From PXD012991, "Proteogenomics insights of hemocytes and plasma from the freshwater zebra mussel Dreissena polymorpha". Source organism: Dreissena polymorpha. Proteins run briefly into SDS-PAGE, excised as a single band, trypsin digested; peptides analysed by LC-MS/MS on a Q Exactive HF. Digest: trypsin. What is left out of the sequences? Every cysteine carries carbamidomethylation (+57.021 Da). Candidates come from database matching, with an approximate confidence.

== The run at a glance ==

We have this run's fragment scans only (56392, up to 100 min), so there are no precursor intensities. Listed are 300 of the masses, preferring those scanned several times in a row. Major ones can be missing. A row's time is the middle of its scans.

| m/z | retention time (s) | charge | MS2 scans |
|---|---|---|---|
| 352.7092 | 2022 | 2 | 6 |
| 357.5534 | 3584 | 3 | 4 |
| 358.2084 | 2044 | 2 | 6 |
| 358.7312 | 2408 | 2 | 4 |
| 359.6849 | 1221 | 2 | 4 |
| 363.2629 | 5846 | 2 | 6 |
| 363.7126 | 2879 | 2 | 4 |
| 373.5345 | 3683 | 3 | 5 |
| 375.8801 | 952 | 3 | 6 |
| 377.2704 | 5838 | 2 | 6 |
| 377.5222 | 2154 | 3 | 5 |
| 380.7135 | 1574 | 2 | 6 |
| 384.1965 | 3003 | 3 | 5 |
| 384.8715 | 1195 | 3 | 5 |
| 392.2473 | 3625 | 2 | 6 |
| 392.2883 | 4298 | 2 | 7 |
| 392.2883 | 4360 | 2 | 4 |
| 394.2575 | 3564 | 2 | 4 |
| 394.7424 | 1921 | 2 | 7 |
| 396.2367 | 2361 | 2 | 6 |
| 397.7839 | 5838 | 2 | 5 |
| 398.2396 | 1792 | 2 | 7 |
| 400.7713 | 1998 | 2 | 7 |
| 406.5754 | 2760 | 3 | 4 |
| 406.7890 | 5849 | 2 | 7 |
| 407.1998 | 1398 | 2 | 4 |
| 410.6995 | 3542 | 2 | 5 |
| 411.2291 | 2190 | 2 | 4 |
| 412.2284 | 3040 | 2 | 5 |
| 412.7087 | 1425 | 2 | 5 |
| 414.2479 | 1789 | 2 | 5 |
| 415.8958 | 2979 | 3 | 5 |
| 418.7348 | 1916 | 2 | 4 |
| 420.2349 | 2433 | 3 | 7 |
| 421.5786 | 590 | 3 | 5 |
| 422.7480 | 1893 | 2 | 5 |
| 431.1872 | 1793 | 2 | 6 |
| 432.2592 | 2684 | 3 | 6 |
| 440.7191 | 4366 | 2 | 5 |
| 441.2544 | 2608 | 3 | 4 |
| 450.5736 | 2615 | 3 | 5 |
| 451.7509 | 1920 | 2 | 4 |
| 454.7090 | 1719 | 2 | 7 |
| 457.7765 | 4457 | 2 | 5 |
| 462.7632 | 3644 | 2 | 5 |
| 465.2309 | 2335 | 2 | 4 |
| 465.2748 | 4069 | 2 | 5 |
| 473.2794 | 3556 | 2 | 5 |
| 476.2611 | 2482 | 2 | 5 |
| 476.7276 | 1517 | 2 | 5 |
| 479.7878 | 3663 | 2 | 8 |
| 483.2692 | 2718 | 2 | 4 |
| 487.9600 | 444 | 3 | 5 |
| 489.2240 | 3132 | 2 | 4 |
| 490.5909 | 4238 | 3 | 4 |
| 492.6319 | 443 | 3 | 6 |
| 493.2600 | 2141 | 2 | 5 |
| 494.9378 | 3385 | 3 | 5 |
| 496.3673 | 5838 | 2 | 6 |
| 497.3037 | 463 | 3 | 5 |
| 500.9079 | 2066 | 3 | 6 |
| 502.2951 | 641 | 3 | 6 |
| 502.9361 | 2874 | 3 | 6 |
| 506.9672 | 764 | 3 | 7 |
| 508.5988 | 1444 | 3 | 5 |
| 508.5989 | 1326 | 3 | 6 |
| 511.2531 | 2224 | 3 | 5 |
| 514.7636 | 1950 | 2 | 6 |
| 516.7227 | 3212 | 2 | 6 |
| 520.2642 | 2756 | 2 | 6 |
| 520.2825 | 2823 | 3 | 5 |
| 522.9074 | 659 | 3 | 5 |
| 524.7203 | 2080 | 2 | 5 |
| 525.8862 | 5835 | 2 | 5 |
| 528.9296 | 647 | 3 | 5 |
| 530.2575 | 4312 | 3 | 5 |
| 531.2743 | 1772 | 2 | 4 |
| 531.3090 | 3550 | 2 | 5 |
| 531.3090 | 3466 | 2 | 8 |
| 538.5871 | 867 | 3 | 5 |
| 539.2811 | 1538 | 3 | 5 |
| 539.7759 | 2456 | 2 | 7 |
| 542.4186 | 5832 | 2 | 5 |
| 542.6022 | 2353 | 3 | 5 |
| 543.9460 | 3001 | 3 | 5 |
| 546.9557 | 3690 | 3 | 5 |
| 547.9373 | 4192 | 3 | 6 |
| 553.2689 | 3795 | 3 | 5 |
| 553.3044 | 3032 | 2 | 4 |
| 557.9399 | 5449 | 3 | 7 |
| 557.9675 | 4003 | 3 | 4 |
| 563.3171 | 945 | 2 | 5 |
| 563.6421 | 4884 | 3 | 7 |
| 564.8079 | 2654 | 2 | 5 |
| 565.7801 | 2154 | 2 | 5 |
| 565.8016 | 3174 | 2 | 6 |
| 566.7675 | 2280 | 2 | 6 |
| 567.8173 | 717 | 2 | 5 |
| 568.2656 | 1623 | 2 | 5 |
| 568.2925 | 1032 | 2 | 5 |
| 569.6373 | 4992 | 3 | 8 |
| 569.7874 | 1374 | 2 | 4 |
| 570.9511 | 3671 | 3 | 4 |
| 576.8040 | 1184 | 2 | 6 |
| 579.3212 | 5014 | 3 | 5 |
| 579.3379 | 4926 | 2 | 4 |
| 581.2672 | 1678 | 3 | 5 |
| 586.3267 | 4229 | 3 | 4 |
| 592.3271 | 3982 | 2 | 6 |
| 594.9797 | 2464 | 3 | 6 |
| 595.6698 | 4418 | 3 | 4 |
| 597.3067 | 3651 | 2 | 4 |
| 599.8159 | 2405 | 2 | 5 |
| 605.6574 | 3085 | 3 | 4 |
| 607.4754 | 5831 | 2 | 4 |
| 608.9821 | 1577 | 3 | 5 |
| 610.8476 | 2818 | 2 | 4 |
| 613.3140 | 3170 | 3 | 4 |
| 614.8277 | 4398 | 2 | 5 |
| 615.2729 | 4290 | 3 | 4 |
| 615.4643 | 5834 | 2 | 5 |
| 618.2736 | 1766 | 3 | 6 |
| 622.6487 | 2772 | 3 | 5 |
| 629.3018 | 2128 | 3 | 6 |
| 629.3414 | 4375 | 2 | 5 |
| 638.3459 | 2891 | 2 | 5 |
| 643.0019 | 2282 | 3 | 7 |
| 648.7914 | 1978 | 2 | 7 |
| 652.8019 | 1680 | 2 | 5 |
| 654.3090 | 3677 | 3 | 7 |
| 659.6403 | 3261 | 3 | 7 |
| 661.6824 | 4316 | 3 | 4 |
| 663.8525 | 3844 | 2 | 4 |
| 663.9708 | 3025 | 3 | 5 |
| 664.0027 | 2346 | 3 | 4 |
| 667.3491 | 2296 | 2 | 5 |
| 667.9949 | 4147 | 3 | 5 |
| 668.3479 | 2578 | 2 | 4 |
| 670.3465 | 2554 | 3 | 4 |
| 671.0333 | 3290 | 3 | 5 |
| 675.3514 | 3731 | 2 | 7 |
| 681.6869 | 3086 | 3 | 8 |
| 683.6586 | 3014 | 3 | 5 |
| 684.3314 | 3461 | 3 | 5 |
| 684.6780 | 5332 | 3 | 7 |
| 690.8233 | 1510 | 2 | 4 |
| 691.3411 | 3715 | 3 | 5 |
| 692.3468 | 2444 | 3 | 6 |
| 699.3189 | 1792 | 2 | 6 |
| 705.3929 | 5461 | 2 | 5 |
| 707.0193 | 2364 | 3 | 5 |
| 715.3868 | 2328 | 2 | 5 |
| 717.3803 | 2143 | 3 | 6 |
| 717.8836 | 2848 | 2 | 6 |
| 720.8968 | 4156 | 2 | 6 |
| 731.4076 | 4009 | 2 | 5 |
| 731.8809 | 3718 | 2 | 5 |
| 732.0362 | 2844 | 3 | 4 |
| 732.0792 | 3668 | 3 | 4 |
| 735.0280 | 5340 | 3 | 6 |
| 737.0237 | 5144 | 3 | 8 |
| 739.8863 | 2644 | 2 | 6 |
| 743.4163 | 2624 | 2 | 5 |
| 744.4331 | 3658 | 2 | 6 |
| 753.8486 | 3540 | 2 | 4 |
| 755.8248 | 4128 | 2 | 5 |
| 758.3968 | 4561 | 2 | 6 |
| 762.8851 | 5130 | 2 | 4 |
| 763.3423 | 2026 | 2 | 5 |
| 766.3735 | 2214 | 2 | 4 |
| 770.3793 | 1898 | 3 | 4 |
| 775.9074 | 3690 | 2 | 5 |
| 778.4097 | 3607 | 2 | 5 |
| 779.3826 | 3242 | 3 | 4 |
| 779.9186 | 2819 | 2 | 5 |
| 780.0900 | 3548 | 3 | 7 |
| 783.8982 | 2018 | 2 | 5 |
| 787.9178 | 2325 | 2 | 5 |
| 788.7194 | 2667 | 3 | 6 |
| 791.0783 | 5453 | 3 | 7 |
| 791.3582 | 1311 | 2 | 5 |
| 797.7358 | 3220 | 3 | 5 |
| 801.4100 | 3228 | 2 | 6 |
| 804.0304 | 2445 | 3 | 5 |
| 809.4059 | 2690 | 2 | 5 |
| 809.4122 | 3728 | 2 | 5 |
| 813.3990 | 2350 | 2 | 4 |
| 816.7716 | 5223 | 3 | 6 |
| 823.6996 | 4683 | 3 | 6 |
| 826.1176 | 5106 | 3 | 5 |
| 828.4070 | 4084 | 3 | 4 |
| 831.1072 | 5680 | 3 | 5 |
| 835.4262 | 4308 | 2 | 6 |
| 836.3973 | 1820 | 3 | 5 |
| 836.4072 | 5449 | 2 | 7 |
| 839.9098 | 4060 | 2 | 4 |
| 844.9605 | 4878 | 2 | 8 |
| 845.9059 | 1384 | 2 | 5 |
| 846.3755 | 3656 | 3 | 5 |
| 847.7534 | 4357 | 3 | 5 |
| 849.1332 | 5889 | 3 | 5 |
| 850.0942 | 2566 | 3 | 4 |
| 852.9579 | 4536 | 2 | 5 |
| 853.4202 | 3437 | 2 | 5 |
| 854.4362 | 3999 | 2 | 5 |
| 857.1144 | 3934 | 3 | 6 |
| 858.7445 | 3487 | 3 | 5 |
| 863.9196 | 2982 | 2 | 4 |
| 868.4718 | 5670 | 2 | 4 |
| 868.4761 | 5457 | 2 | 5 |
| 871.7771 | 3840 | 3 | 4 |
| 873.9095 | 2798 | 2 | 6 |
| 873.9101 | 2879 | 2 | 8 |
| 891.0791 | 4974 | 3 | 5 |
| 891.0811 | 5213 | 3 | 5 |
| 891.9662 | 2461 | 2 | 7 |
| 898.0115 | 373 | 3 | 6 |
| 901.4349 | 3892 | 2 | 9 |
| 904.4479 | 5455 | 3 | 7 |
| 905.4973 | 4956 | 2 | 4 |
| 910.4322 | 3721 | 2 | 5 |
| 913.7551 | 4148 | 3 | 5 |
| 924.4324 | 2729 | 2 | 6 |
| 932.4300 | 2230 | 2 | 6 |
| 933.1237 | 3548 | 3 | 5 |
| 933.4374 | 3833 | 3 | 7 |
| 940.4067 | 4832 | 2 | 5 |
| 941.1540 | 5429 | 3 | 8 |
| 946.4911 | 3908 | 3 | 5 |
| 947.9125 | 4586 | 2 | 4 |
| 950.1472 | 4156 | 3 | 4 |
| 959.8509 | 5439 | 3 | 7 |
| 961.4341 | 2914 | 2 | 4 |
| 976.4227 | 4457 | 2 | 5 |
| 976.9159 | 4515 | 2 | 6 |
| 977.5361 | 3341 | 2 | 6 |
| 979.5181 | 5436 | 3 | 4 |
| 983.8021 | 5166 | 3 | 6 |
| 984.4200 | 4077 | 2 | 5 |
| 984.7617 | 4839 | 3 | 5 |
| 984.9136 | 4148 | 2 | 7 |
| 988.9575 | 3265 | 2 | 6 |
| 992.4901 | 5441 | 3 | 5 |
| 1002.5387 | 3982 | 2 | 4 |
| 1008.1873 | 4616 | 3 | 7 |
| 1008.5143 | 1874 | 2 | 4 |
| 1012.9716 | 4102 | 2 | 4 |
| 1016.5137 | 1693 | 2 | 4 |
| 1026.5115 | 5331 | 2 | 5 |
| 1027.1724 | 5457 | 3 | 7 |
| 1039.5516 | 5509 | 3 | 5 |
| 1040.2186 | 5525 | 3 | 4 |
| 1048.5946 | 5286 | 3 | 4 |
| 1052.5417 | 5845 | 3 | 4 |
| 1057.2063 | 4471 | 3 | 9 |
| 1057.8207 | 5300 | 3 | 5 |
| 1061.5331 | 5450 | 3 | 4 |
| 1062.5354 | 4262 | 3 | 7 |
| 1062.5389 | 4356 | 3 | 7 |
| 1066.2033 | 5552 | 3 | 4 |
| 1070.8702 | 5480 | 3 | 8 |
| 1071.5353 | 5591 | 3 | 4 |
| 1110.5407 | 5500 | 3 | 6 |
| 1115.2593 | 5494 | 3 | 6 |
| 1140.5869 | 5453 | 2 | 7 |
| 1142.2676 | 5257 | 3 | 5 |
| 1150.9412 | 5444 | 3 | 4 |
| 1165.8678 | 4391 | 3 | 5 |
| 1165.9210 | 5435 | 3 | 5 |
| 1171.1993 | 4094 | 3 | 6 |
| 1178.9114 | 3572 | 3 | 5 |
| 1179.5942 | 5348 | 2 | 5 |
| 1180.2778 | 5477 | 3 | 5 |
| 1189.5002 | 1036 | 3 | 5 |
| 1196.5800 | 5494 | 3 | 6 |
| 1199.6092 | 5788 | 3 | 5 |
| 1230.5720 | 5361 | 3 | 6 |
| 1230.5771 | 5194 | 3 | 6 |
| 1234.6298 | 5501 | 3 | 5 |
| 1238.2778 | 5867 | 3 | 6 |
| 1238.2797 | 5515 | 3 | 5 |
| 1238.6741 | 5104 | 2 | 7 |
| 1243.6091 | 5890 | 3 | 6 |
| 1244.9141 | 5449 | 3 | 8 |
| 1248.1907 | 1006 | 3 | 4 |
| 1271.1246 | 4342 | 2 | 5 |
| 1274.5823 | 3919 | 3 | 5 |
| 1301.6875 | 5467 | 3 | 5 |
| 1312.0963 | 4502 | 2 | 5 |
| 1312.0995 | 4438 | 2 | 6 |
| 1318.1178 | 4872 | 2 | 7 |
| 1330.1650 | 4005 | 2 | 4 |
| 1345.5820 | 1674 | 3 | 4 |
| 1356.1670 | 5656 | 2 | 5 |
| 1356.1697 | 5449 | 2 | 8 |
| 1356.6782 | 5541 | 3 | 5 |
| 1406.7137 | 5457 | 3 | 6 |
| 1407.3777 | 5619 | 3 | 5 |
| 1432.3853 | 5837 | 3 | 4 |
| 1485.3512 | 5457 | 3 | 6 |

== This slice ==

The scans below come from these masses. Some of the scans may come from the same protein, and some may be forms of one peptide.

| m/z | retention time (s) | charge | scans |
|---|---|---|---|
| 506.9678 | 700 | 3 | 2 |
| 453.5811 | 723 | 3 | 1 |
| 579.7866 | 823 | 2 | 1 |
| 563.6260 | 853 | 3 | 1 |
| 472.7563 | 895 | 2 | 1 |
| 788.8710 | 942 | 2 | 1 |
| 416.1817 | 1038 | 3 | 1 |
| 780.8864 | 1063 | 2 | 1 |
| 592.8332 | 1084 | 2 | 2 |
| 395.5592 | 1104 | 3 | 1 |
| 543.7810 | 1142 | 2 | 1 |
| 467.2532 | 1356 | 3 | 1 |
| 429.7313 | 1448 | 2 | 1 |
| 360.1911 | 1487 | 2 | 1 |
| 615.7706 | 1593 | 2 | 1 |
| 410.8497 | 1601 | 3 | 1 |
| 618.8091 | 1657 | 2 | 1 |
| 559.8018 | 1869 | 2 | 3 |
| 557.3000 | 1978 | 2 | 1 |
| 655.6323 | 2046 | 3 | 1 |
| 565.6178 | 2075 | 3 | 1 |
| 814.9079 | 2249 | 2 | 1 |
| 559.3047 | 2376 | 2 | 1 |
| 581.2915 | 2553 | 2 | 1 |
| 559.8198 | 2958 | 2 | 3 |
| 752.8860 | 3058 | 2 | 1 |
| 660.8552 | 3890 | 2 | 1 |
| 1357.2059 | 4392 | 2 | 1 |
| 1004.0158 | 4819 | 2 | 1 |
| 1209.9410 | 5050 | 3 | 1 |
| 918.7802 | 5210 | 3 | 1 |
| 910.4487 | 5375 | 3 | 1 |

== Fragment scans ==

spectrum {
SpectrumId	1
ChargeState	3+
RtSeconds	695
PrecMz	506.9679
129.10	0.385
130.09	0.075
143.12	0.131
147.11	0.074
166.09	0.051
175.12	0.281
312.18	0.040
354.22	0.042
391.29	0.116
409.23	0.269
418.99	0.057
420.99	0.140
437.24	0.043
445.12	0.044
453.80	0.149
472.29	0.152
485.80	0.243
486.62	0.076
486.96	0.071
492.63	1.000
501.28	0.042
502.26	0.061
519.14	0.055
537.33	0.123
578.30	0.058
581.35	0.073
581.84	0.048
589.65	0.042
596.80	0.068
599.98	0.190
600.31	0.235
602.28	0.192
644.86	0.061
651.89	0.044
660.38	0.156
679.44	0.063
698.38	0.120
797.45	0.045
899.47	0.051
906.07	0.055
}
Putative peptide: no confident match

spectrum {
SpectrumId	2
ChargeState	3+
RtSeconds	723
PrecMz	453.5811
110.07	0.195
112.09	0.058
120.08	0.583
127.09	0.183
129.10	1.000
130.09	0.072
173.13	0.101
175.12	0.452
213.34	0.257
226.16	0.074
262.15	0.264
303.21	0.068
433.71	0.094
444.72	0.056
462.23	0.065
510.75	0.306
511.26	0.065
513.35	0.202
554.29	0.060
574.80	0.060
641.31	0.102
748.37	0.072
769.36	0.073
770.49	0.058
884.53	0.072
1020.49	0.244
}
Putative peptide: IPKPGPQSGQGHR
Probability correct: 0.99
From: NADH dehydrogenase [ubiquinone] flavoprotein 2, mitochondrial (DPMN_173820, A0A9D4E4V0)
Matched peaks: 175.12 (y(1)), 510.75 (y(10)++), 1020.49 (y(10)), 110.07 (immonium H), 641.31 (y(6)), 433.71 (y(8)++), 769.36 (y(7)), 462.23 (y(9)++), 554.29 (y(5)), 574.80 (y(11)++), 112.09 (immonium R-NH3)

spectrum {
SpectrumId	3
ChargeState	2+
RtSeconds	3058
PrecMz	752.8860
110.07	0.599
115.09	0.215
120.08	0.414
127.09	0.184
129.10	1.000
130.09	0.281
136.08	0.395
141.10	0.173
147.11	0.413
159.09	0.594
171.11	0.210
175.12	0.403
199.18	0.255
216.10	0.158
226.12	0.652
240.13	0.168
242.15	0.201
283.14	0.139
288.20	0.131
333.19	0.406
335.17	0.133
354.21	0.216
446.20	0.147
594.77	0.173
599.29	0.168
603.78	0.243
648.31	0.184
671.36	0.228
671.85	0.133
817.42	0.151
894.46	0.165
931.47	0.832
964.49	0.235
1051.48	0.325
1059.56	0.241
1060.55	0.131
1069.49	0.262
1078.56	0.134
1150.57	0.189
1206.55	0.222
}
Putative peptide: YGPQKPSVWEWK
Probability correct: 0.99
From: Uncharacterized protein (DPMN_026087, A0A9D4LSK1)
Matched peaks: 129.10 (y(1)-H2O), 931.47 (y(7)), 159.09 (immonium W), 147.11 (y(1)), 333.19 (y(2)), 136.08 (immonium Y), 130.09 (y(1)-NH3), 1059.56 (y(8)), 671.36 (b(6)), 354.21 (internal PQK), 648.31 (y(4)), 446.20 (b(4)), 283.14 (internal GPQ)

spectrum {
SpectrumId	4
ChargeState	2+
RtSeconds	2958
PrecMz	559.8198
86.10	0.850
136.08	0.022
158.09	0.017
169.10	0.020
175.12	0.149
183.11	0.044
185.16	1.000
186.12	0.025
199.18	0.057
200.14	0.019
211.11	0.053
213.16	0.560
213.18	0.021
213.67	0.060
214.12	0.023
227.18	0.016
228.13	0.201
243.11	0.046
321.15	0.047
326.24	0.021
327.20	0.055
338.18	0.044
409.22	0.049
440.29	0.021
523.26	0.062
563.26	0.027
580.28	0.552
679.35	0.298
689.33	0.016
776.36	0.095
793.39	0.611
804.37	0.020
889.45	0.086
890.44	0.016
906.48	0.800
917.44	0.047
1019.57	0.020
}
Putative peptide: VILNVGNAYR
Probability correct: 0.99
From: C1q domain-containing protein (DPMN_101474, A0A9D4LJE6)
Matched peaks: 185.16 (a(2)), 86.10 (immonium L/I), 906.48 (y(8)), 793.39 (y(7)), 213.16 (b(2)), 580.28 (y(5)), 679.35 (y(6)), 228.13 (internal LN), 175.12 (y(1)), 776.36 (y(7)-NH3), 889.45 (y(8)-NH3), 523.26 (y(4)), 199.18 (internal IL-CO), 327.20 (internal LNV), 409.22 (y(3)), 321.15 (y(2)-NH3), 243.11 (internal GNA), 338.18 (y(2)), 563.26 (y(5)-NH3), 186.12 (internal NV-CO), 214.12 (internal NV), 136.08 (immonium Y), 440.29 (b(4)), 326.24 (b(3)), 200.14 (internal LN-CO), 158.09 (y(1)-NH3), 227.18 (internal IL)

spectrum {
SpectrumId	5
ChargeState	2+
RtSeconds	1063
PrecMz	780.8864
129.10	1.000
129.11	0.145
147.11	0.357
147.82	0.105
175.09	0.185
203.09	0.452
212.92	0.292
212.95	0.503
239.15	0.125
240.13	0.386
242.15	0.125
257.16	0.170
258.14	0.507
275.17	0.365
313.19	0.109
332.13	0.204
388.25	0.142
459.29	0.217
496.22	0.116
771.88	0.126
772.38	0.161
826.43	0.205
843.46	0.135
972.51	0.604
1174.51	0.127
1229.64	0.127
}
Putative peptide: MAEEKEQQQALQK
Probability correct: 0.99
From: Coatomer subunit beta (DPMN_050297, A0A9D4HM55)
Matched peaks: 129.10 (y(1)-H2O), 972.51 (y(8)), 258.14 (y(2)-NH3), 203.09 (b(2)), 275.17 (y(2)), 147.11 (y(1)), 459.29 (y(4)), 826.43 (y(7)-NH3), 332.13 (b(3)), 175.09 (a(2)), 257.16 (y(2)-H2O), 772.38 (precursor-NH3++), 388.25 (y(3)), 843.46 (y(7)), 1229.64 (y(10)), 771.88 (precursor-H2O++), 242.15 (internal LQ), 313.19 (internal QAL)

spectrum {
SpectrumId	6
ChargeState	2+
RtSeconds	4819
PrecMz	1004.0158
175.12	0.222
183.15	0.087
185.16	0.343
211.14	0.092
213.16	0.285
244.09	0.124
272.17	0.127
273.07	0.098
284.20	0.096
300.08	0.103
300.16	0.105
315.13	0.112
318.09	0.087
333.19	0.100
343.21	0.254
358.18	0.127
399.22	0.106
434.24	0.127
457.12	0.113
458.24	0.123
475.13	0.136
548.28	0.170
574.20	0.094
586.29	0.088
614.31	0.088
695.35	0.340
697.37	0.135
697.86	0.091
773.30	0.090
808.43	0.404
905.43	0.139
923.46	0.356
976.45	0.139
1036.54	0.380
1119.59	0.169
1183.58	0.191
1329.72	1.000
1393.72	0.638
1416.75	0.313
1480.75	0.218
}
Putative peptide: VLADQSPLM(ox)LDIFNTASR
Probability correct: 0.99
From: Coatomer subunit beta (DPMN_050297, A0A9D4HM55)
Matched peaks: 1329.72 (y(12)-CH4SO), 1393.72 (y(12)), 808.43 (y(7)), 1036.54 (y(9)), 923.46 (y(8)), 185.16 (a(2)), 695.35 (y(6)), 1416.75 (y(13)-CH4SO), 213.16 (b(2)), 175.12 (y(1)), 1480.75 (y(13)), 1183.58 (y(10)), 548.28 (y(5)), 1119.59 (y(10)-CH4SO), 697.37 (y(12)++), 434.24 (y(4)), 358.18 (internal PLM(ox)), 244.09 (internal DQ), 315.13 (internal ADQ), 399.22 (b(4)), 300.16 (internal LAD), 333.19 (y(3)), 284.20 (b(3)), 211.14 (internal PL), 614.31 (b(6)), 586.29 (internal PLM(ox)LD), 183.15 (internal PL-CO)

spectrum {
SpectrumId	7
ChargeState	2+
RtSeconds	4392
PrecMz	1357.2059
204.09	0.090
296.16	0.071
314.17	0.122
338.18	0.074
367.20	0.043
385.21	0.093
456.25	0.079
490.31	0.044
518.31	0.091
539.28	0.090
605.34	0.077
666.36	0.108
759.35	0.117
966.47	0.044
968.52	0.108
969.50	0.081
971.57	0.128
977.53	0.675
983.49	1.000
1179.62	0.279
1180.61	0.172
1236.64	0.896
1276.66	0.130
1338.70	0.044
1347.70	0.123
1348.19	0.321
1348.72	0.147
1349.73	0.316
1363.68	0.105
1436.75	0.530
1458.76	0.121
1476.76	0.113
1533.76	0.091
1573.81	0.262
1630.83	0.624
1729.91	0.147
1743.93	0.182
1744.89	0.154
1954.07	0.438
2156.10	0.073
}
Putative peptide: unknown

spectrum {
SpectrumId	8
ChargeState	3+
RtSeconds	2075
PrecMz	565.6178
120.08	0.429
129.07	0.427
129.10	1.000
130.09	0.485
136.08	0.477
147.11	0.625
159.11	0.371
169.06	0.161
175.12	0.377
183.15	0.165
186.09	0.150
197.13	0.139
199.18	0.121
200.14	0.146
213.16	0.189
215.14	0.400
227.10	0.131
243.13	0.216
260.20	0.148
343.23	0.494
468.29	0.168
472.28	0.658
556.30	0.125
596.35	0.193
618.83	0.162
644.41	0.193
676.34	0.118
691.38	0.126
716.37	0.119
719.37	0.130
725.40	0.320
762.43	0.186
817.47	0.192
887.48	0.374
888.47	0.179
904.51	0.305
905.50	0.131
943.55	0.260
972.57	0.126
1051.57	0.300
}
Putative peptide: GAEGGSGQFSSNKDLLK
Probability correct: 0.99
From: Uncharacterized protein (DPMN_004438, A0A9D4MMU0)
Matched peaks: 129.10 (y(1)-H2O), 147.11 (y(1)), 130.09 (y(1)-NH3), 120.08 (immonium F), 129.07 (b(2)), 887.48 (y(8)-NH3), 904.51 (y(8)), 1051.57 (y(9)), 817.47 (y(7)), 618.83 (y(11)++), 260.20 (y(2)), 719.37 (y(14)++)
Probably co-isolated: TRPIQEPLADKLSTK (3+), giving 468.29 (b(4)), 596.35 (b(5)), 725.40 (b(6)), 762.43 (y(7)), 972.57 (y(9))

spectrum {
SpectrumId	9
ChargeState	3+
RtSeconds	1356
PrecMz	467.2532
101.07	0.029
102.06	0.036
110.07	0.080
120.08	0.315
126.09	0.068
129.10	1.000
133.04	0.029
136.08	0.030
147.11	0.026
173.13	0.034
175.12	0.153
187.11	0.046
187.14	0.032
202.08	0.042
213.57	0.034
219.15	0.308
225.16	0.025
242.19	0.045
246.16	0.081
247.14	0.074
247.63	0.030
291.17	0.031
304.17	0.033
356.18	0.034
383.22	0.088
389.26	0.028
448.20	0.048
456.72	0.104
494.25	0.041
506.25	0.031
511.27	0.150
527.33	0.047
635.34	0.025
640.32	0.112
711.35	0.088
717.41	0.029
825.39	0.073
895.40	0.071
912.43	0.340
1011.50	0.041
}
Putative peptide: IKFVSNAEQHAR
Probability correct: 0.98
From: Uncharacterized protein (DPMN_026087, A0A9D4LSK1)
Matched peaks: 912.43 (y(8)), 120.08 (immonium F), 219.15 (internal FV-CO), 175.12 (y(1)), 511.27 (y(4)), 640.32 (y(5)), 456.72 (y(8)++), 383.22 (y(3)), 711.35 (y(6)), 246.16 (y(2)), 110.07 (immonium H), 247.14 (internal FV), 825.39 (y(7)), 895.40 (y(8)-NH3), 448.20 (y(8)-NH3++), 187.11 (internal VS), 242.19 (b(2)), 202.08 (internal SN), 1011.50 (y(9)), 494.25 (y(4)-NH3), 102.06 (immonium E), 356.18 (y(6)++), 506.25 (y(9)++), 247.63 (y(4)-NH3++), 101.07 (immonium Q), 389.26 (b(3)), 225.16 (b(2)-NH3)

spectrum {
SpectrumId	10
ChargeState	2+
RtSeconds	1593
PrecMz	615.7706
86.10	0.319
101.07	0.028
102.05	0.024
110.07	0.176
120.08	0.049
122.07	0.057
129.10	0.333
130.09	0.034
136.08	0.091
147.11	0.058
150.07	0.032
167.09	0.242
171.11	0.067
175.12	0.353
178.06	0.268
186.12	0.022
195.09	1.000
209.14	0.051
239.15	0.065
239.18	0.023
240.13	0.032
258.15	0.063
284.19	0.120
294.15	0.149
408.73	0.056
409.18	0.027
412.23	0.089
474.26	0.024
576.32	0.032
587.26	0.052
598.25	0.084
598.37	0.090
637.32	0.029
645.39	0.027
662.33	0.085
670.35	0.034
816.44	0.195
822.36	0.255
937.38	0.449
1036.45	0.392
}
Putative peptide: GHVDCGMGLER
Probability correct: 0.99
From: Alanine--tRNA ligase (DPMN_169393, A0A9D4DV47)
Matched peaks: 195.09 (b(2)), 937.38 (y(8)), 1036.45 (y(9)), 175.12 (y(1)), 86.10 (immonium L/I), 822.36 (y(7)), 167.09 (a(2)), 110.07 (immonium H), 294.15 (b(3)), 662.33 (y(6)), 171.11 (internal GL), 587.26 (y(10)++), 409.18 (b(4)), 102.05 (immonium E), 474.26 (y(4))

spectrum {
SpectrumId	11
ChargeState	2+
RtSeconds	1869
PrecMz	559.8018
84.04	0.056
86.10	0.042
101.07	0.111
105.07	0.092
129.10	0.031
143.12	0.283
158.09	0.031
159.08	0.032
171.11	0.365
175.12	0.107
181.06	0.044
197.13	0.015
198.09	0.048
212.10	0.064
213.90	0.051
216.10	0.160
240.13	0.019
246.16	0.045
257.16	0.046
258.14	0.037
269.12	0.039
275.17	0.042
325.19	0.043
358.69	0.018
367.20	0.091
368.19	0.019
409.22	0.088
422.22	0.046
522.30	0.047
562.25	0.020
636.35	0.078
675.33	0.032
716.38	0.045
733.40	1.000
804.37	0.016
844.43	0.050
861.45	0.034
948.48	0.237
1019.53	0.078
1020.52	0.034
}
Putative peptide: VASQPNIYAR
Probability correct: 0.99
From: C1q domain-containing protein (DPMN_101474, A0A9D4LJE6)
Matched peaks: 733.40 (y(6)), 171.11 (b(2)), 143.12 (a(2)), 948.48 (y(8)), 216.10 (internal SQ), 101.07 (immonium Q), 175.12 (y(1)), 367.20 (y(6)++), 409.22 (y(3)), 1019.53 (y(9)), 636.35 (y(5)), 212.10 (internal PN), 84.04 (immonium Q-NH3), 844.43 (y(7)-NH3), 198.09 (internal SQ-H2O), 522.30 (y(4)), 716.38 (y(6)-NH3), 246.16 (y(2)), 325.19 (internal PNI), 86.10 (immonium L/I), 258.14 (b(3)), 861.45 (y(7)), 159.08 (internal AS), 158.09 (y(1)-NH3), 368.19 (b(4)-H2O), 240.13 (b(3)-H2O), 358.69 (y(6)-NH3++)

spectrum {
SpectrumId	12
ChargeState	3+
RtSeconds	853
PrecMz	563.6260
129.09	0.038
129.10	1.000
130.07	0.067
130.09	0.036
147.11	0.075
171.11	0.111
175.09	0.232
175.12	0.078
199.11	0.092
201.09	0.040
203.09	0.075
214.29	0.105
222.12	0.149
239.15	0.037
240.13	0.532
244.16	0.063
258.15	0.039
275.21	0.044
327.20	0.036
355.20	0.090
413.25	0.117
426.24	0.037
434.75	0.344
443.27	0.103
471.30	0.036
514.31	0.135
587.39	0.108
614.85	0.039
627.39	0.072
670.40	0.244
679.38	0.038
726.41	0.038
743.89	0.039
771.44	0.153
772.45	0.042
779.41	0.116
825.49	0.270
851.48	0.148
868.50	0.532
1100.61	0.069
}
Compared with scan 5, the neutral mass is about 128.10 Da heavier. Recurring here: scan 5's b(2) and y(1). Shifted by that mass: that scan's y(4) to 587.39 (y(5) here), y(8) to 1100.61 (y(9) here).
Putative peptide: MAEEKEQQQALQKK
Probability correct: 0.99
From: Coatomer subunit beta (DPMN_050297, A0A9D4HM55)
Matched peaks: 129.10 (y(1)-H2O), 175.09 (a(2)), 779.41 (y(13)++), 587.39 (y(5)), 203.09 (b(2)), 147.11 (y(1)), 1100.61 (y(9)), 275.21 (y(2)), 614.85 (y(10)++), 743.89 (y(12)++), 679.38 (y(11)++), 130.09 (y(1)-NH3)

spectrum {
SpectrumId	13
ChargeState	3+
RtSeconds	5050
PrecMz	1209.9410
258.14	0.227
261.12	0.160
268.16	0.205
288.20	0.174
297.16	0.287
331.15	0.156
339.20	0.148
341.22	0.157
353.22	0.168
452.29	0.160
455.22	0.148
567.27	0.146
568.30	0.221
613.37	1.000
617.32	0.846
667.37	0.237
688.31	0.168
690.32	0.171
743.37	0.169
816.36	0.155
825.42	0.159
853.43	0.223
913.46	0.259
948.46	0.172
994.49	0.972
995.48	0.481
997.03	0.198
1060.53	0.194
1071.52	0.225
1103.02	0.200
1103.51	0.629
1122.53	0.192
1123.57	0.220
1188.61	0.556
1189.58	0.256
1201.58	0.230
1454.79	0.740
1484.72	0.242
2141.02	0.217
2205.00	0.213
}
Putative peptide: VVSIGIPVEELVADPMGPGGAM(ox)TSLEFCGGTHLLR picked at isotope +2
Probability correct: 0.40
Close rivals: VVSIGIPVEELVADPM(ox)GPGGAMTSLEFCGGTHLLR picked at isotope +2 (confidence 0.20); none of these (confidence 0.40)
The fragments leave the site open.
From: Alanine--tRNA ligase (DPMN_169393, A0A9D4DV47), if the peptide is right
Matched peaks (first sequence): 1103.51 (y(21)++ iso1), 913.46 (y(8)), 1189.58 (y(10)), 2141.02 (y(21)-CH4SO), 2205.00 (y(21)), 268.16 (b(3)-H2O), 1103.02 (y(21)++), 1060.53 (y(9)), 288.20 (y(2))

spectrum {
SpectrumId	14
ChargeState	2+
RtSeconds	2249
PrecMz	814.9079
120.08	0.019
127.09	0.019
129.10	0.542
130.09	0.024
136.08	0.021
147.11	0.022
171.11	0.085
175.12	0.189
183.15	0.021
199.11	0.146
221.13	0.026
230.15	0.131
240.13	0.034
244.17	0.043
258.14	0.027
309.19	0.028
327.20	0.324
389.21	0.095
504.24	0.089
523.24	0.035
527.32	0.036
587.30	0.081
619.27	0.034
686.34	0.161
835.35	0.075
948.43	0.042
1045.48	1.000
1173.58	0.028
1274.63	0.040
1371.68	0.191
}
Putative peptide: SGIPTKPITDDDVDR
Probability correct: 0.99
From: Coatomer subunit beta (DPMN_050297, A0A9D4HM55)
Matched peaks: 1045.48 (y(9)), 327.20 (internal PTK), 1371.68 (y(12)), 175.12 (y(1)), 686.34 (y(12)++), 199.11 (internal PT), 230.15 (a(3)), 389.21 (y(3)), 504.24 (y(4)), 171.11 (internal GI), 587.30 (y(10)++), 835.35 (y(7)), 948.43 (y(8)), 1274.63 (y(11)), 523.24 (y(9)++), 619.27 (y(5)), 240.13 (b(3)-H2O), 309.19 (internal PTK-H2O), 1173.58 (y(10)), 258.14 (b(3))

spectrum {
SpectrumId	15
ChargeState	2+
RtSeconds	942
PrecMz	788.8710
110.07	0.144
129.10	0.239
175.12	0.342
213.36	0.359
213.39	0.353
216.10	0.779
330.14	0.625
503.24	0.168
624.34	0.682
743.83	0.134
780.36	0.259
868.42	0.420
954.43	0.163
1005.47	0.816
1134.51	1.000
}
Putative peptide: TNNIEHEDTGKYR
Probability correct: 0.99
From: Coatomer subunit beta (DPMN_050297, A0A9D4HM55)
Matched peaks: 1134.51 (y(9)), 1005.47 (y(8)), 216.10 (b(2)), 624.34 (y(5)), 330.14 (b(3)), 868.42 (y(7)), 175.12 (y(1)), 780.36 (precursor-NH3++), 503.24 (y(8)++), 110.07 (immonium H)

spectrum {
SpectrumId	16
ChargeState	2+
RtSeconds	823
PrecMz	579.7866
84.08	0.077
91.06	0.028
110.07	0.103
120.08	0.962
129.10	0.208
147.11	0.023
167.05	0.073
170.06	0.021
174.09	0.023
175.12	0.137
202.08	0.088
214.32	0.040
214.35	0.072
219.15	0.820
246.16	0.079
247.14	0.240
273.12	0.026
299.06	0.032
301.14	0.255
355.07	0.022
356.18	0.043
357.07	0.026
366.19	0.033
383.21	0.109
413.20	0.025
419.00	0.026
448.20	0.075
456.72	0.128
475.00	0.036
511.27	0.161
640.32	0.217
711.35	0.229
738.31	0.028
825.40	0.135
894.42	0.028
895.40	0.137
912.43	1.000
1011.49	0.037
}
Compared with scan 9, the neutral mass is about 241.18 Da lighter. Shared peaks include scan 9's y(4), y(5), y(6), y(6)++, y(7), y(8), y(8)++ and y(9).
Putative peptide: FVSNAEQHAR
Probability correct: 0.99
From: Uncharacterized protein (DPMN_026087, A0A9D4LSK1)
Matched peaks: 912.43 (y(8)), 120.08 (immonium F), 219.15 (a(2)), 247.14 (b(2)), 711.35 (y(6)), 640.32 (y(5)), 511.27 (y(4)), 175.12 (y(1)), 895.40 (b(8)-H2O), 825.40 (y(7)), 456.72 (y(8)++), 383.21 (y(3)), 110.07 (immonium H), 202.08 (internal SN), 246.16 (y(2)), 448.20 (b(8)-H2O++), 356.18 (y(6)++), 1011.49 (y(9)), 366.19 (y(3)-NH3), 894.42 (y(8)-H2O), 273.12 (internal SNA), 413.20 (y(7)++), 174.09 (internal SN-CO)

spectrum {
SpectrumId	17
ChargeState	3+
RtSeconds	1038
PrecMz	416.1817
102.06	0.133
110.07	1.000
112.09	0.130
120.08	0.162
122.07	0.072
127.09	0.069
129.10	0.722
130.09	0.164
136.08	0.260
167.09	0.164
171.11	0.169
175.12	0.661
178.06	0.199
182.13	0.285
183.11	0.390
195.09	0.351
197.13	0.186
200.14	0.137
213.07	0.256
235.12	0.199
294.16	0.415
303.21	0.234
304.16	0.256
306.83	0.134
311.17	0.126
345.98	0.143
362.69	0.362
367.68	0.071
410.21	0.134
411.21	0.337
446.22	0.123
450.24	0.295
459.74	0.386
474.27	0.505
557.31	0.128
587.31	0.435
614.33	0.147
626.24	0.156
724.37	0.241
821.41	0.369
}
Compared with scan 10, this peptide measures about 16.00 Da heavier. Recurring here: scan 10's b(2), b(3), y(1) and y(4).
Putative peptide: GHVDCGM(ox)GLER
Probability correct: 0.99
From: Alanine--tRNA ligase (DPMN_169393, A0A9D4DV47)
Matched peaks: 110.07 (immonium H), 175.12 (y(1)), 474.27 (y(4)), 294.16 (b(3)), 195.09 (b(2)), 304.16 (y(2)), 167.09 (a(2)), 626.24 (b(6)), 614.33 (y(6)-CH4SO), 102.06 (immonium E), 112.09 (immonium R-NH3)

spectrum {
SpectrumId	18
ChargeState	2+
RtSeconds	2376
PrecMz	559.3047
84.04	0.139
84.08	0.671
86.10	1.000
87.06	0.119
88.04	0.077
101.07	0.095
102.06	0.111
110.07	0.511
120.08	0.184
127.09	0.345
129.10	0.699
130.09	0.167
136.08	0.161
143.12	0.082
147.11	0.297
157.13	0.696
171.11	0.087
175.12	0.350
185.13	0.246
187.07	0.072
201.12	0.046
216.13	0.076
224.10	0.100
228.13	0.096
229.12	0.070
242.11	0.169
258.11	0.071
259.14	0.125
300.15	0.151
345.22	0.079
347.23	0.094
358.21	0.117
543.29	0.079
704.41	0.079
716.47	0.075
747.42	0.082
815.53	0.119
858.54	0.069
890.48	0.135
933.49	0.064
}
Putative peptide: ALDAAMK(carb)QVK
Probability correct: 0.40
Close rivals: none of these (confidence 0.60)
From: Alanine--tRNA ligase (DPMN_169393, A0A9D4DV47), if the peptide is right
Matched peaks: 86.10 (immonium L/I), 129.10 (y(1)-H2O), 157.13 (a(2)), 84.08 (immonium K-NH3), 147.11 (y(1)), 185.13 (b(2)), 130.09 (y(1)-NH3), 300.15 (b(3)), 84.04 (immonium Q-NH3), 101.07 (immonium Q), 747.42 (y(6)), 88.04 (immonium D), 258.11 (internal DAA), 933.49 (y(8))

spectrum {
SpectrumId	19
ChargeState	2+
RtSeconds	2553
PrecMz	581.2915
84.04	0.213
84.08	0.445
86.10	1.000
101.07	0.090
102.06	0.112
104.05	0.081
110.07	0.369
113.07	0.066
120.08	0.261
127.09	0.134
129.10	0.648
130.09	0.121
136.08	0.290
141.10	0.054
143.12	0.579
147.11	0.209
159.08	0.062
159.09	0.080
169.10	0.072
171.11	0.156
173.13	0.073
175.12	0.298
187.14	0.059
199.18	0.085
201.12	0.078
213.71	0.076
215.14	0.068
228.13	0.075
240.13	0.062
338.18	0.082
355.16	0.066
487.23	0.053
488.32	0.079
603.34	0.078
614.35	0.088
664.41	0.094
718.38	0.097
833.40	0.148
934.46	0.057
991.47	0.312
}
Putative peptide: GIGTDDDTLVR
Probability correct: 0.99
From: Annexin (DPMN_080301, A0A9D3YUU3)
Matched peaks: 86.10 (immonium L/I), 143.12 (a(2)), 991.47 (y(9)), 175.12 (y(1)), 171.11 (b(2)), 833.40 (y(7)), 718.38 (y(6)), 488.32 (y(4)), 603.34 (y(5)), 228.13 (b(3)), 215.14 (internal TL), 159.08 (internal GT), 187.14 (internal TL-CO), 934.46 (y(8)), 487.23 (y(9)-H2O++)

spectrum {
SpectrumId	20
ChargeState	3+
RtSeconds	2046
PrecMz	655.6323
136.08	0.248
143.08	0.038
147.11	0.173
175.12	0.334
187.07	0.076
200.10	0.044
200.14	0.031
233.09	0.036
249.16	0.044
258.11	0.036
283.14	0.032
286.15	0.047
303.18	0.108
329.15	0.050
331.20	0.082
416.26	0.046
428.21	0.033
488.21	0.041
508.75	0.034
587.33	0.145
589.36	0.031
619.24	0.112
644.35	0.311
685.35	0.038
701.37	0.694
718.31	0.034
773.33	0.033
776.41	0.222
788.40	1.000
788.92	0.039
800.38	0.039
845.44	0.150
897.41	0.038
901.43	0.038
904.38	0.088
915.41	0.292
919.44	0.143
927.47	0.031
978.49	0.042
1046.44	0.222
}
Putative peptide: AAGEVKEDDMMSGGGNIQR
Probability correct: 0.99
From: Coatomer subunit beta (DPMN_050297, A0A9D4HM55)
Matched peaks: 788.40 (y(8)), 701.37 (y(7)), 175.12 (y(1)), 644.35 (y(6)), 915.41 (b(9)), 1046.44 (b(10)), 587.33 (y(5)), 919.44 (y(9)), 303.18 (y(2)), 187.07 (internal GE), 329.15 (b(4)), 286.15 (y(2)-NH3), 416.26 (y(3)), 200.10 (b(3)), 800.38 (b(8)), 901.43 (y(9)-H2O), 143.08 (b(2)), 685.35 (b(7)), 258.11 (internal AGE), 428.21 (b(5))

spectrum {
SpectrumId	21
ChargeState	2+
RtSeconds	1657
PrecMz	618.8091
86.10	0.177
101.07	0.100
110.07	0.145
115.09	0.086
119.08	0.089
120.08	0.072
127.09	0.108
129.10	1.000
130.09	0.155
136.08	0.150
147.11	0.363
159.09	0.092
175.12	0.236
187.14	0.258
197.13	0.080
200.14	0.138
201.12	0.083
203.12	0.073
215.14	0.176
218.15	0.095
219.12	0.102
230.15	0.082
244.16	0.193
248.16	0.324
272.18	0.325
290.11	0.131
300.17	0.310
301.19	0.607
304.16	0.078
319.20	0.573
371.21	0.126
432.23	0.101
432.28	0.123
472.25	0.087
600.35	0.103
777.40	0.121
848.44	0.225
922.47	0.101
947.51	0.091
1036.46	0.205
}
Putative peptide: AAM(ox)VATVTEEAK
Probability correct: 0.90
From: Alanine--tRNA ligase (DPMN_169393, A0A9D4DV47)
Matched peaks: 129.10 (y(1)-H2O), 147.11 (y(1)), 848.44 (y(8)), 130.09 (y(1)-NH3), 200.14 (y(2)-H2O), 290.11 (b(3)), 777.40 (y(7)), 218.15 (y(2)), 947.51 (y(9)), 115.09 (a(2)), 201.12 (y(2)-NH3)

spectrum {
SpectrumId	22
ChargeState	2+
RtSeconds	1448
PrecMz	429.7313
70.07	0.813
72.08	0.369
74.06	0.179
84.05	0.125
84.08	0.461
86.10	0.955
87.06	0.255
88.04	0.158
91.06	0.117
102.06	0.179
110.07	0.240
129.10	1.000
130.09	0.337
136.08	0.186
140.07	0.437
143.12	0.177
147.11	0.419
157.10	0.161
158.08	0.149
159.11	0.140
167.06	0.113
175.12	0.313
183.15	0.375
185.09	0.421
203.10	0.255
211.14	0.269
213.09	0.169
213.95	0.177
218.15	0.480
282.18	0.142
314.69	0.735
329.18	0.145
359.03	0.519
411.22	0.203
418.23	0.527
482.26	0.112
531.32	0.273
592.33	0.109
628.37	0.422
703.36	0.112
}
Putative peptide: ETPLAEAK
Probability correct: 0.95
From: Alanine--tRNA ligase (DPMN_169393, A0A9D4DV47)
Matched peaks: 129.10 (y(1)-H2O), 86.10 (immonium L/I), 70.07 (immonium P), 314.69 (y(6)++), 418.23 (y(4)), 218.15 (y(2)), 84.08 (immonium K-NH3), 628.37 (y(6)), 147.11 (y(1)), 183.15 (internal PL-CO), 130.09 (y(1)-NH3), 531.32 (y(5)), 211.14 (internal PL), 203.10 (a(2)), 411.22 (internal PLAE), 102.06 (a(1)), 74.06 (immonium T), 213.09 (b(2)-H2O), 329.18 (y(3)-H2O), 282.18 (internal PLA), 84.05 (immonium E-H2O), 482.26 (internal PLAEA)

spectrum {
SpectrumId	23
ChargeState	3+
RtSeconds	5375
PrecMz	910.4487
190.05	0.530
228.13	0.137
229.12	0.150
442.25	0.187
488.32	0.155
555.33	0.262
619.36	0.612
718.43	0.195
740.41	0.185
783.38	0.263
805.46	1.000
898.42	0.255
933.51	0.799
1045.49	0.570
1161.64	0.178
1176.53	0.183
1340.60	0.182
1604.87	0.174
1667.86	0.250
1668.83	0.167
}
Putative peptide: AALWILGEYCSSSEDIQSVMTLVR picked at isotope +1
Probability correct: 0.90
From: Coatomer subunit beta (DPMN_050297, A0A9D4HM55)
Matched peaks: 805.46 (y(7)), 933.51 (y(8)), 619.36 (y(5)), 555.33 (b(5)), 718.43 (y(6)), 442.25 (b(4)), 1161.64 (y(10)), 488.32 (y(4)), 229.12 (internal DI)

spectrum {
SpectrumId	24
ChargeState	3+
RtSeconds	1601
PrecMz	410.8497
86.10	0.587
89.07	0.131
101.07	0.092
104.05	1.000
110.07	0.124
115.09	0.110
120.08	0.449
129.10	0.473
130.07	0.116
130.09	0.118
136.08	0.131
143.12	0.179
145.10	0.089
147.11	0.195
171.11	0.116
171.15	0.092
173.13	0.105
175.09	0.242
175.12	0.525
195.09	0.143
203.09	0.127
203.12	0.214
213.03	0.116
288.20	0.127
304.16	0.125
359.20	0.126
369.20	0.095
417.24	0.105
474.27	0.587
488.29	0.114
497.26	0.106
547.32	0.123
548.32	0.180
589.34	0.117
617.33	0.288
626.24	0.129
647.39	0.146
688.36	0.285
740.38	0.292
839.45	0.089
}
Same neutral mass as scan 10, in a different charge state and at about the same time. Shared peaks include scan 10's b(2), y(1) and y(4).
Putative peptide: GHVDCGMGLER
Probability correct: 0.99
From: Alanine--tRNA ligase (DPMN_169393, A0A9D4DV47)
Matched peaks: 104.05 (immonium M), 474.27 (y(4)), 86.10 (immonium L/I), 175.12 (y(1)), 195.09 (b(2)), 626.24 (b(6)), 304.16 (y(2)), 110.07 (immonium H), 417.24 (y(3))
Probably co-isolated: AGMMVGSVQGHR (3+), giving 369.20 (y(3)), 497.26 (y(4)), 740.38 (y(7)), 839.45 (y(8))

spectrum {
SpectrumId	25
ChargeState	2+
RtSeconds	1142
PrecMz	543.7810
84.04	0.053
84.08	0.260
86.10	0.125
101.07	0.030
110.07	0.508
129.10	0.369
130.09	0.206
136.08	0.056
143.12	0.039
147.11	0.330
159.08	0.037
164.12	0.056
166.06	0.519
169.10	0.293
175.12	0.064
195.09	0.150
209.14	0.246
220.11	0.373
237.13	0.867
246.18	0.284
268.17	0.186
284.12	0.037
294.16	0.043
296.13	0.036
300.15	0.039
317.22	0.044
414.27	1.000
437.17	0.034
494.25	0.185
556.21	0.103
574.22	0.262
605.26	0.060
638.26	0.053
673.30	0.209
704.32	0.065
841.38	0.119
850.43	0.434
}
Putative peptide: VHGTYDPAVK
Probability correct: 0.99
From: Uncharacterized protein (DPMN_026087, A0A9D4LSK1)
Matched peaks: 414.27 (y(4)), 237.13 (b(2)), 110.07 (immonium H), 850.43 (y(8)), 129.10 (y(1)-H2O), 147.11 (y(1)), 169.10 (internal PA), 246.18 (y(2)), 84.08 (immonium K-NH3), 209.14 (a(2)), 673.30 (b(6)), 130.09 (y(1)-NH3), 268.17 (internal PAV), 494.25 (y(9)++), 195.09 (internal HG), 841.38 (b(8)), 136.08 (immonium Y), 317.22 (y(3)), 294.16 (b(3)), 159.08 (internal GT), 284.12 (internal DPA), 296.13 (internal HGT), 437.17 (internal GTYD)

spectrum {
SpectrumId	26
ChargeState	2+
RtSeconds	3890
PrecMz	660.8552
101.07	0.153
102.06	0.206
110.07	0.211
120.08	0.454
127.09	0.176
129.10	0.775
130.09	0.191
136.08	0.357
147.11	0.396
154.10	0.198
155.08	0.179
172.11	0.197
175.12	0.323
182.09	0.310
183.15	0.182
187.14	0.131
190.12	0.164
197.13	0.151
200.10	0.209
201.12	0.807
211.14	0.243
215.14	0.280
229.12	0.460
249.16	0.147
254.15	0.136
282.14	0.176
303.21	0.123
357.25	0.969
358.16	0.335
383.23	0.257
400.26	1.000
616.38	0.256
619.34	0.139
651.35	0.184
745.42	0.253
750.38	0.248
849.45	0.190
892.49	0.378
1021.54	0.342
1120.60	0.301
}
Putative peptide: QAVEFELQSLR picked at isotope +1
Probability correct: 0.98
From: Inactive zinc metalloprotease alpha (DPMN_150453, A0A9D4FFE8)
Matched peaks: 120.08 (immonium F), 892.49 (y(7)), 1021.54 (y(8)), 175.12 (y(1)), 182.09 (b(2)-H2O), 1120.60 (y(9)), 616.38 (y(5)), 745.42 (y(6)), 200.10 (b(2)), 102.06 (immonium E), 172.11 (a(2)), 651.35 (precursor-H2O++), 282.14 (b(3)-NH3), 101.07 (a(1))

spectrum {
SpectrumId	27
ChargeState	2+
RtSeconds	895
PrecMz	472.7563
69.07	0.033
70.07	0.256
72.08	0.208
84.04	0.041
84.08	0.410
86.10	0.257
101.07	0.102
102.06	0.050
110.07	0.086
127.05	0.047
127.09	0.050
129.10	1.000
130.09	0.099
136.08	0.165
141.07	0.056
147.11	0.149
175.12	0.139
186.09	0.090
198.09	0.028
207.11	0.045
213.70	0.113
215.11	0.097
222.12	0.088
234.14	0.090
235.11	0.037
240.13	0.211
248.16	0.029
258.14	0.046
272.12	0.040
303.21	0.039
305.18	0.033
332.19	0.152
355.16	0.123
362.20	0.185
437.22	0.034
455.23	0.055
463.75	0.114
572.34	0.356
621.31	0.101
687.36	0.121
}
Putative peptide: EKDPLGASK
Probability correct: 0.99
From: Coatomer subunit beta (DPMN_050297, A0A9D4HM55)
Matched peaks: 129.10 (y(1)-H2O), 84.08 (immonium K-NH3), 572.34 (y(6)), 86.10 (immonium L/I), 70.07 (immonium P), 240.13 (b(2)-H2O), 362.20 (y(4)), 147.11 (y(1)), 355.16 (b(3)-H2O), 687.36 (y(7)), 463.75 (precursor-H2O++), 130.09 (y(1)-NH3), 234.14 (y(2)), 102.06 (a(1)), 258.14 (b(2)), 84.04 (immonium E-H2O), 305.18 (y(3))

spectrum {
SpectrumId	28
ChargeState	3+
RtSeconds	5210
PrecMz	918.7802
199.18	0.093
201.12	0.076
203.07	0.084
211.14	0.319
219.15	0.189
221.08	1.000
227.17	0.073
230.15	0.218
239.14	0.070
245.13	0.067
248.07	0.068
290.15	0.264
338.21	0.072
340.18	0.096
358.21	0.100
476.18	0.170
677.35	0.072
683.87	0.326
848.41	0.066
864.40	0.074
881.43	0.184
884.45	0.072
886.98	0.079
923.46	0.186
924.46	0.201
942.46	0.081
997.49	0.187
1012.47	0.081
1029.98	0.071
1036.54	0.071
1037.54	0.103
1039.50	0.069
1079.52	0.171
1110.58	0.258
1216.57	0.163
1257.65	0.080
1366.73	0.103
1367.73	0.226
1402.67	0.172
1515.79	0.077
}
Putative peptide: TKPLEANEGGLFSGLSCLDSPLFVSD picked at isotope +1
Probability correct: 0.60
Close rivals: none of these (confidence 0.40)
From: Glutathione synthetase (DPMN_140667, A0A9D4G854), if the peptide is right
Matched peaks: 221.08 (y(2)), 1110.58 (b(11)), 230.15 (b(2)), 997.49 (b(10)), 881.43 (b(17)++), 476.18 (internal SCLD), 358.21 (internal PLF), 340.18 (internal PLE), 203.07 (y(2)-H2O), 1257.65 (b(12)), 677.35 (y(6)), 1029.98 (b(20)-H2O++)

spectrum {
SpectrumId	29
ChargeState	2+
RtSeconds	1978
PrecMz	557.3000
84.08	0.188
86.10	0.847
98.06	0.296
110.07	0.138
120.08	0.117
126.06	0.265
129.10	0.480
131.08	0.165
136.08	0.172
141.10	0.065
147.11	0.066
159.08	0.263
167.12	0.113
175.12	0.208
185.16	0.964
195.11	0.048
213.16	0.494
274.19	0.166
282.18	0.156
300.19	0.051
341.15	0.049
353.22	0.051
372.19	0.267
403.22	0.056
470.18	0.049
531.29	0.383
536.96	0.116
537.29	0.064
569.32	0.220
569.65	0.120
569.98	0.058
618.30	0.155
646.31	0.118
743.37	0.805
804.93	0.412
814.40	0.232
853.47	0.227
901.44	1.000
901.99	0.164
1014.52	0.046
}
Putative peptide: VLSAPDQEVR
Probability correct: 0.99
From: Coatomer subunit beta (DPMN_050297, A0A9D4HM55)
Matched peaks: 901.44 (y(8)), 185.16 (a(2)), 86.10 (immonium L/I), 743.37 (y(6)), 213.16 (b(2)), 531.29 (y(4)), 372.19 (y(6)++), 159.08 (internal SA), 814.40 (y(7)), 175.12 (y(1)), 274.19 (y(2)), 131.08 (internal SA-CO), 282.18 (b(3)-H2O), 646.31 (y(5)), 353.22 (b(4)-H2O), 300.19 (b(3)), 341.15 (internal PDQ), 1014.52 (y(9))

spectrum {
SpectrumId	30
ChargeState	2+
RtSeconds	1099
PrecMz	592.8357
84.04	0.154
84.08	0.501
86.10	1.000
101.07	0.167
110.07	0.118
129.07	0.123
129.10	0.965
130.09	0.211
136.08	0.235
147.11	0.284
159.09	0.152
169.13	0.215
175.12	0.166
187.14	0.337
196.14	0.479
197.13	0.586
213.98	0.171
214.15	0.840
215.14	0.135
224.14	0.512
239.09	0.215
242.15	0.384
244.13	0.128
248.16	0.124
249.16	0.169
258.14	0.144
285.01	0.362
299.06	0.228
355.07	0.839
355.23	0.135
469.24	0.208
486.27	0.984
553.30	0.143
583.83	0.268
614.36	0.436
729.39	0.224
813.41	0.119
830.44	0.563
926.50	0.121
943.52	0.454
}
Putative peptide: QLITDKPNQK
Probability correct: 0.99
From: Alanine--tRNA ligase (DPMN_169393, A0A9D4DV47)
Matched peaks: 86.10 (immonium L/I), 486.27 (y(4)), 129.10 (y(1)-H2O), 214.15 (a(2)), 197.13 (internal IT-H2O), 830.44 (y(7)), 224.14 (b(2)-H2O), 84.08 (immonium K-NH3), 943.52 (y(8)), 614.36 (y(5)), 242.15 (b(2)), 187.14 (internal IT-CO), 147.11 (y(1)), 583.83 (precursor-H2O++), 729.39 (y(6)), 130.09 (y(1)-NH3), 469.24 (y(4)-NH3), 101.07 (a(1)), 84.04 (immonium Q-NH3), 258.14 (y(2)-NH3), 553.30 (b(5)-H2O), 215.14 (internal IT), 355.23 (b(3)), 244.13 (internal DK), 926.50 (y(8)-NH3), 813.41 (y(7)-NH3)

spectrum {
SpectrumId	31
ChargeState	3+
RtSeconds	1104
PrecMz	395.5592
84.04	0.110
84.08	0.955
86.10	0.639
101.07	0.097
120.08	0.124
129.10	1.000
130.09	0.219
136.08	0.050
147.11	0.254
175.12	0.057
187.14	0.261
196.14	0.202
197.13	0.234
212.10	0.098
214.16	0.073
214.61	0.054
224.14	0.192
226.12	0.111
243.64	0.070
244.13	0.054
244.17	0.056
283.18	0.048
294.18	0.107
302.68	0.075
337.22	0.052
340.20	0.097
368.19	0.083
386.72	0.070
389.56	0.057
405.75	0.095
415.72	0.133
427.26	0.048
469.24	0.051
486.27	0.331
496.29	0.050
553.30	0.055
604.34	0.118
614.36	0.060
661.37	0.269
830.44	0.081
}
The same neutral mass as scan 30, at another charge and at about the same time. The peaks in common include that scan's y(1), y(4), y(5) and y(7).
Putative peptide: QLITDKPNQK
Probability correct: 0.90
From: Alanine--tRNA ligase (DPMN_169393, A0A9D4DV47)
Matched peaks: 129.10 (y(1)-H2O), 84.08 (immonium K-NH3), 86.10 (immonium L/I), 486.27 (y(4)), 147.11 (y(1)), 130.09 (y(1)-NH3), 224.14 (b(2)-H2O), 415.72 (y(7)++), 84.04 (immonium Q-NH3), 101.07 (a(1)), 830.44 (y(7)), 214.16 (a(2)), 243.64 (y(4)++), 614.36 (y(5)), 389.56 (precursor-H2O+++), 553.30 (b(5)-H2O), 337.22 (b(3)-H2O), 469.24 (y(4)-NH3)
Probably co-isolated: KGPGGVFK (2+), giving 283.18 (b(3)), 294.18 (y(2)), 340.20 (b(4)), 496.29 (b(6)), 604.34 (y(6)), 661.37 (y(7))

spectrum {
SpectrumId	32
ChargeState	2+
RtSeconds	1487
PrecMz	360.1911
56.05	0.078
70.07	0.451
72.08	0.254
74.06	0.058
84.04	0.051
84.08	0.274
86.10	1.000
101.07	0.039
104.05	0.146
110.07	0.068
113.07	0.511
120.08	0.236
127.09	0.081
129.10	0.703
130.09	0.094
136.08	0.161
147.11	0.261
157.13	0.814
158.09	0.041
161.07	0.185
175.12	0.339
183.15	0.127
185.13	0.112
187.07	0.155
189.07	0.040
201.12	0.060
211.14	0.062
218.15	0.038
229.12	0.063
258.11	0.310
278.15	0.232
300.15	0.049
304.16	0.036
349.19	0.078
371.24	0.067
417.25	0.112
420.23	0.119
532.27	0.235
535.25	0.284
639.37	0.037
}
Putative peptide: ALDAAMK
Probability correct: 0.99
From: Alanine--tRNA ligase (DPMN_169393, A0A9D4DV47)
Matched peaks: 86.10 (immonium L/I), 157.13 (a(2)), 129.10 (y(1)-H2O), 258.11 (internal DAA), 535.25 (y(5)), 84.08 (immonium K-NH3), 147.11 (y(1)), 278.15 (y(2)), 104.05 (immonium M), 420.23 (y(4)), 185.13 (b(2)), 130.09 (y(1)-NH3), 349.19 (y(3)), 300.15 (b(3))

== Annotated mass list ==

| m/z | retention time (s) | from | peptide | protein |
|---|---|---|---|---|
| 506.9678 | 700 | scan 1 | no label | - |
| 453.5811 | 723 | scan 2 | IPKPGPQSGQGHR | NADH dehydrogenase [ubiquinone] flavoprotein 2, mitochondrial (A0A9D4E4V0) |
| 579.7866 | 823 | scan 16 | FVSNAEQHAR | Uncharacterized protein (A0A9D4LSK1) |
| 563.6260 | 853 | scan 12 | MAEEKEQQQALQKK | Coatomer subunit beta (A0A9D4HM55) |
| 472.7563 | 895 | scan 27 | EKDPLGASK | Coatomer subunit beta (A0A9D4HM55) |
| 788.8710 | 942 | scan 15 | TNNIEHEDTGKYR | Coatomer subunit beta (A0A9D4HM55) |
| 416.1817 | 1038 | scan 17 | GHVDCGM(ox)GLER | Alanine--tRNA ligase (A0A9D4DV47) |
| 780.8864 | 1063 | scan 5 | MAEEKEQQQALQK | Coatomer subunit beta (A0A9D4HM55) |
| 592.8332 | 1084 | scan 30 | QLITDKPNQK | Alanine--tRNA ligase (A0A9D4DV47) |
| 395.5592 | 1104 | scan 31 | QLITDKPNQK | Alanine--tRNA ligase (A0A9D4DV47) |
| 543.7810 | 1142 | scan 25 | VHGTYDPAVK | Uncharacterized protein (A0A9D4LSK1) |
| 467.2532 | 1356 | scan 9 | IKFVSNAEQHAR | Uncharacterized protein (A0A9D4LSK1) |
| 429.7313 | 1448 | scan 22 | ETPLAEAK | Alanine--tRNA ligase (A0A9D4DV47) |
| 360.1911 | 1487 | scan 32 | ALDAAMK | Alanine--tRNA ligase (A0A9D4DV47) |
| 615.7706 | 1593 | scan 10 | GHVDCGMGLER | Alanine--tRNA ligase (A0A9D4DV47) |
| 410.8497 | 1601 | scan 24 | GHVDCGMGLER | Alanine--tRNA ligase (A0A9D4DV47) |
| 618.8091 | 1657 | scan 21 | AAM(ox)VATVTEEAK | Alanine--tRNA ligase (A0A9D4DV47) |
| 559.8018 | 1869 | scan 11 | VASQPNIYAR | C1q domain-containing protein (A0A9D4LJE6) |
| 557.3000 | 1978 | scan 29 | VLSAPDQEVR | Coatomer subunit beta (A0A9D4HM55) |
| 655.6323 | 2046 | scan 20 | AAGEVKEDDMMSGGGNIQR | Coatomer subunit beta (A0A9D4HM55) |
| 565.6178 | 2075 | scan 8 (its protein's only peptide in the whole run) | GAEGGSGQFSSNKDLLK | Uncharacterized protein (A0A9D4MMU0) (rests on one peptide) |
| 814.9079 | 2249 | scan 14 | SGIPTKPITDDDVDR | Coatomer subunit beta (A0A9D4HM55) |
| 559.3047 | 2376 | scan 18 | ALDAAMK(carb)QVK (only a guess) | Alanine--tRNA ligase (A0A9D4DV47), if the peptide is right |
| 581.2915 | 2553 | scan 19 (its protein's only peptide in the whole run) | GIGTDDDTLVR | Annexin (A0A9D3YUU3) (rests on one peptide) |
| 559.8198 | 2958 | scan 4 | VILNVGNAYR | C1q domain-containing protein (A0A9D4LJE6) |
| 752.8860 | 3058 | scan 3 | YGPQKPSVWEWK | Uncharacterized protein (A0A9D4LSK1) |
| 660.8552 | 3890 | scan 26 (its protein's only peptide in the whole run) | QAVEFELQSLR picked at isotope +1 | Inactive zinc metalloprotease alpha (A0A9D4FFE8) (rests on one peptide) |
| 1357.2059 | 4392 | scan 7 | no label | - |
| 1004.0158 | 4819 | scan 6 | VLADQSPLM(ox)LDIFNTASR | Coatomer subunit beta (A0A9D4HM55) |
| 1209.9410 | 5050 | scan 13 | VVSIGIPVEELVADPMGPGGAM(ox)TSLEFCGGTHLLR picked at isotope +2 (only a guess) | Alanine--tRNA ligase (A0A9D4DV47), if the peptide is right |
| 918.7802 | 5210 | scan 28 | TKPLEANEGGLFSGLSCLDSPLFVSD picked at isotope +1 (uncertain) | Glutathione synthetase (A0A9D4G854), if the peptide is right |
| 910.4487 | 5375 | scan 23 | AALWILGEYCSSSEDIQSVMTLVR picked at isotope +1 | Coatomer subunit beta (A0A9D4HM55) |

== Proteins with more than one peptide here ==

- Scans 3, 9, 16 and 25: 4 peptides of Uncharacterized protein (DPMN_026087, A0A9D4LSK1). These scans cover residues 8-19 and 41-62 of its 142 residues.
- Scans 4 and 11: 2 peptides of C1q domain-containing protein (DPMN_101474, A0A9D4LJE6). These scans cover residues 138-147 and 155-164 of its 327 residues.
- Scans 5, 6, 12, 14, 15, 20, 23, 27 and 29: 9 peptides of Coatomer subunit beta (DPMN_050297, A0A9D4HM55). These scans cover residues 371-380, 410-422, 499-522, 538-556, 640-654, 661-678, 689-702 and 745-753 of its 999 residues.
- Scans 10, 17, 21, 22, 24, 30, 31 and 32: 5 peptides of Alanine--tRNA ligase (DPMN_169393, A0A9D4DV47). These scans cover residues 76-86, 507-514, 676-697 and 711-717 of its 805 residues. Scans 13 and 18 may belong here too.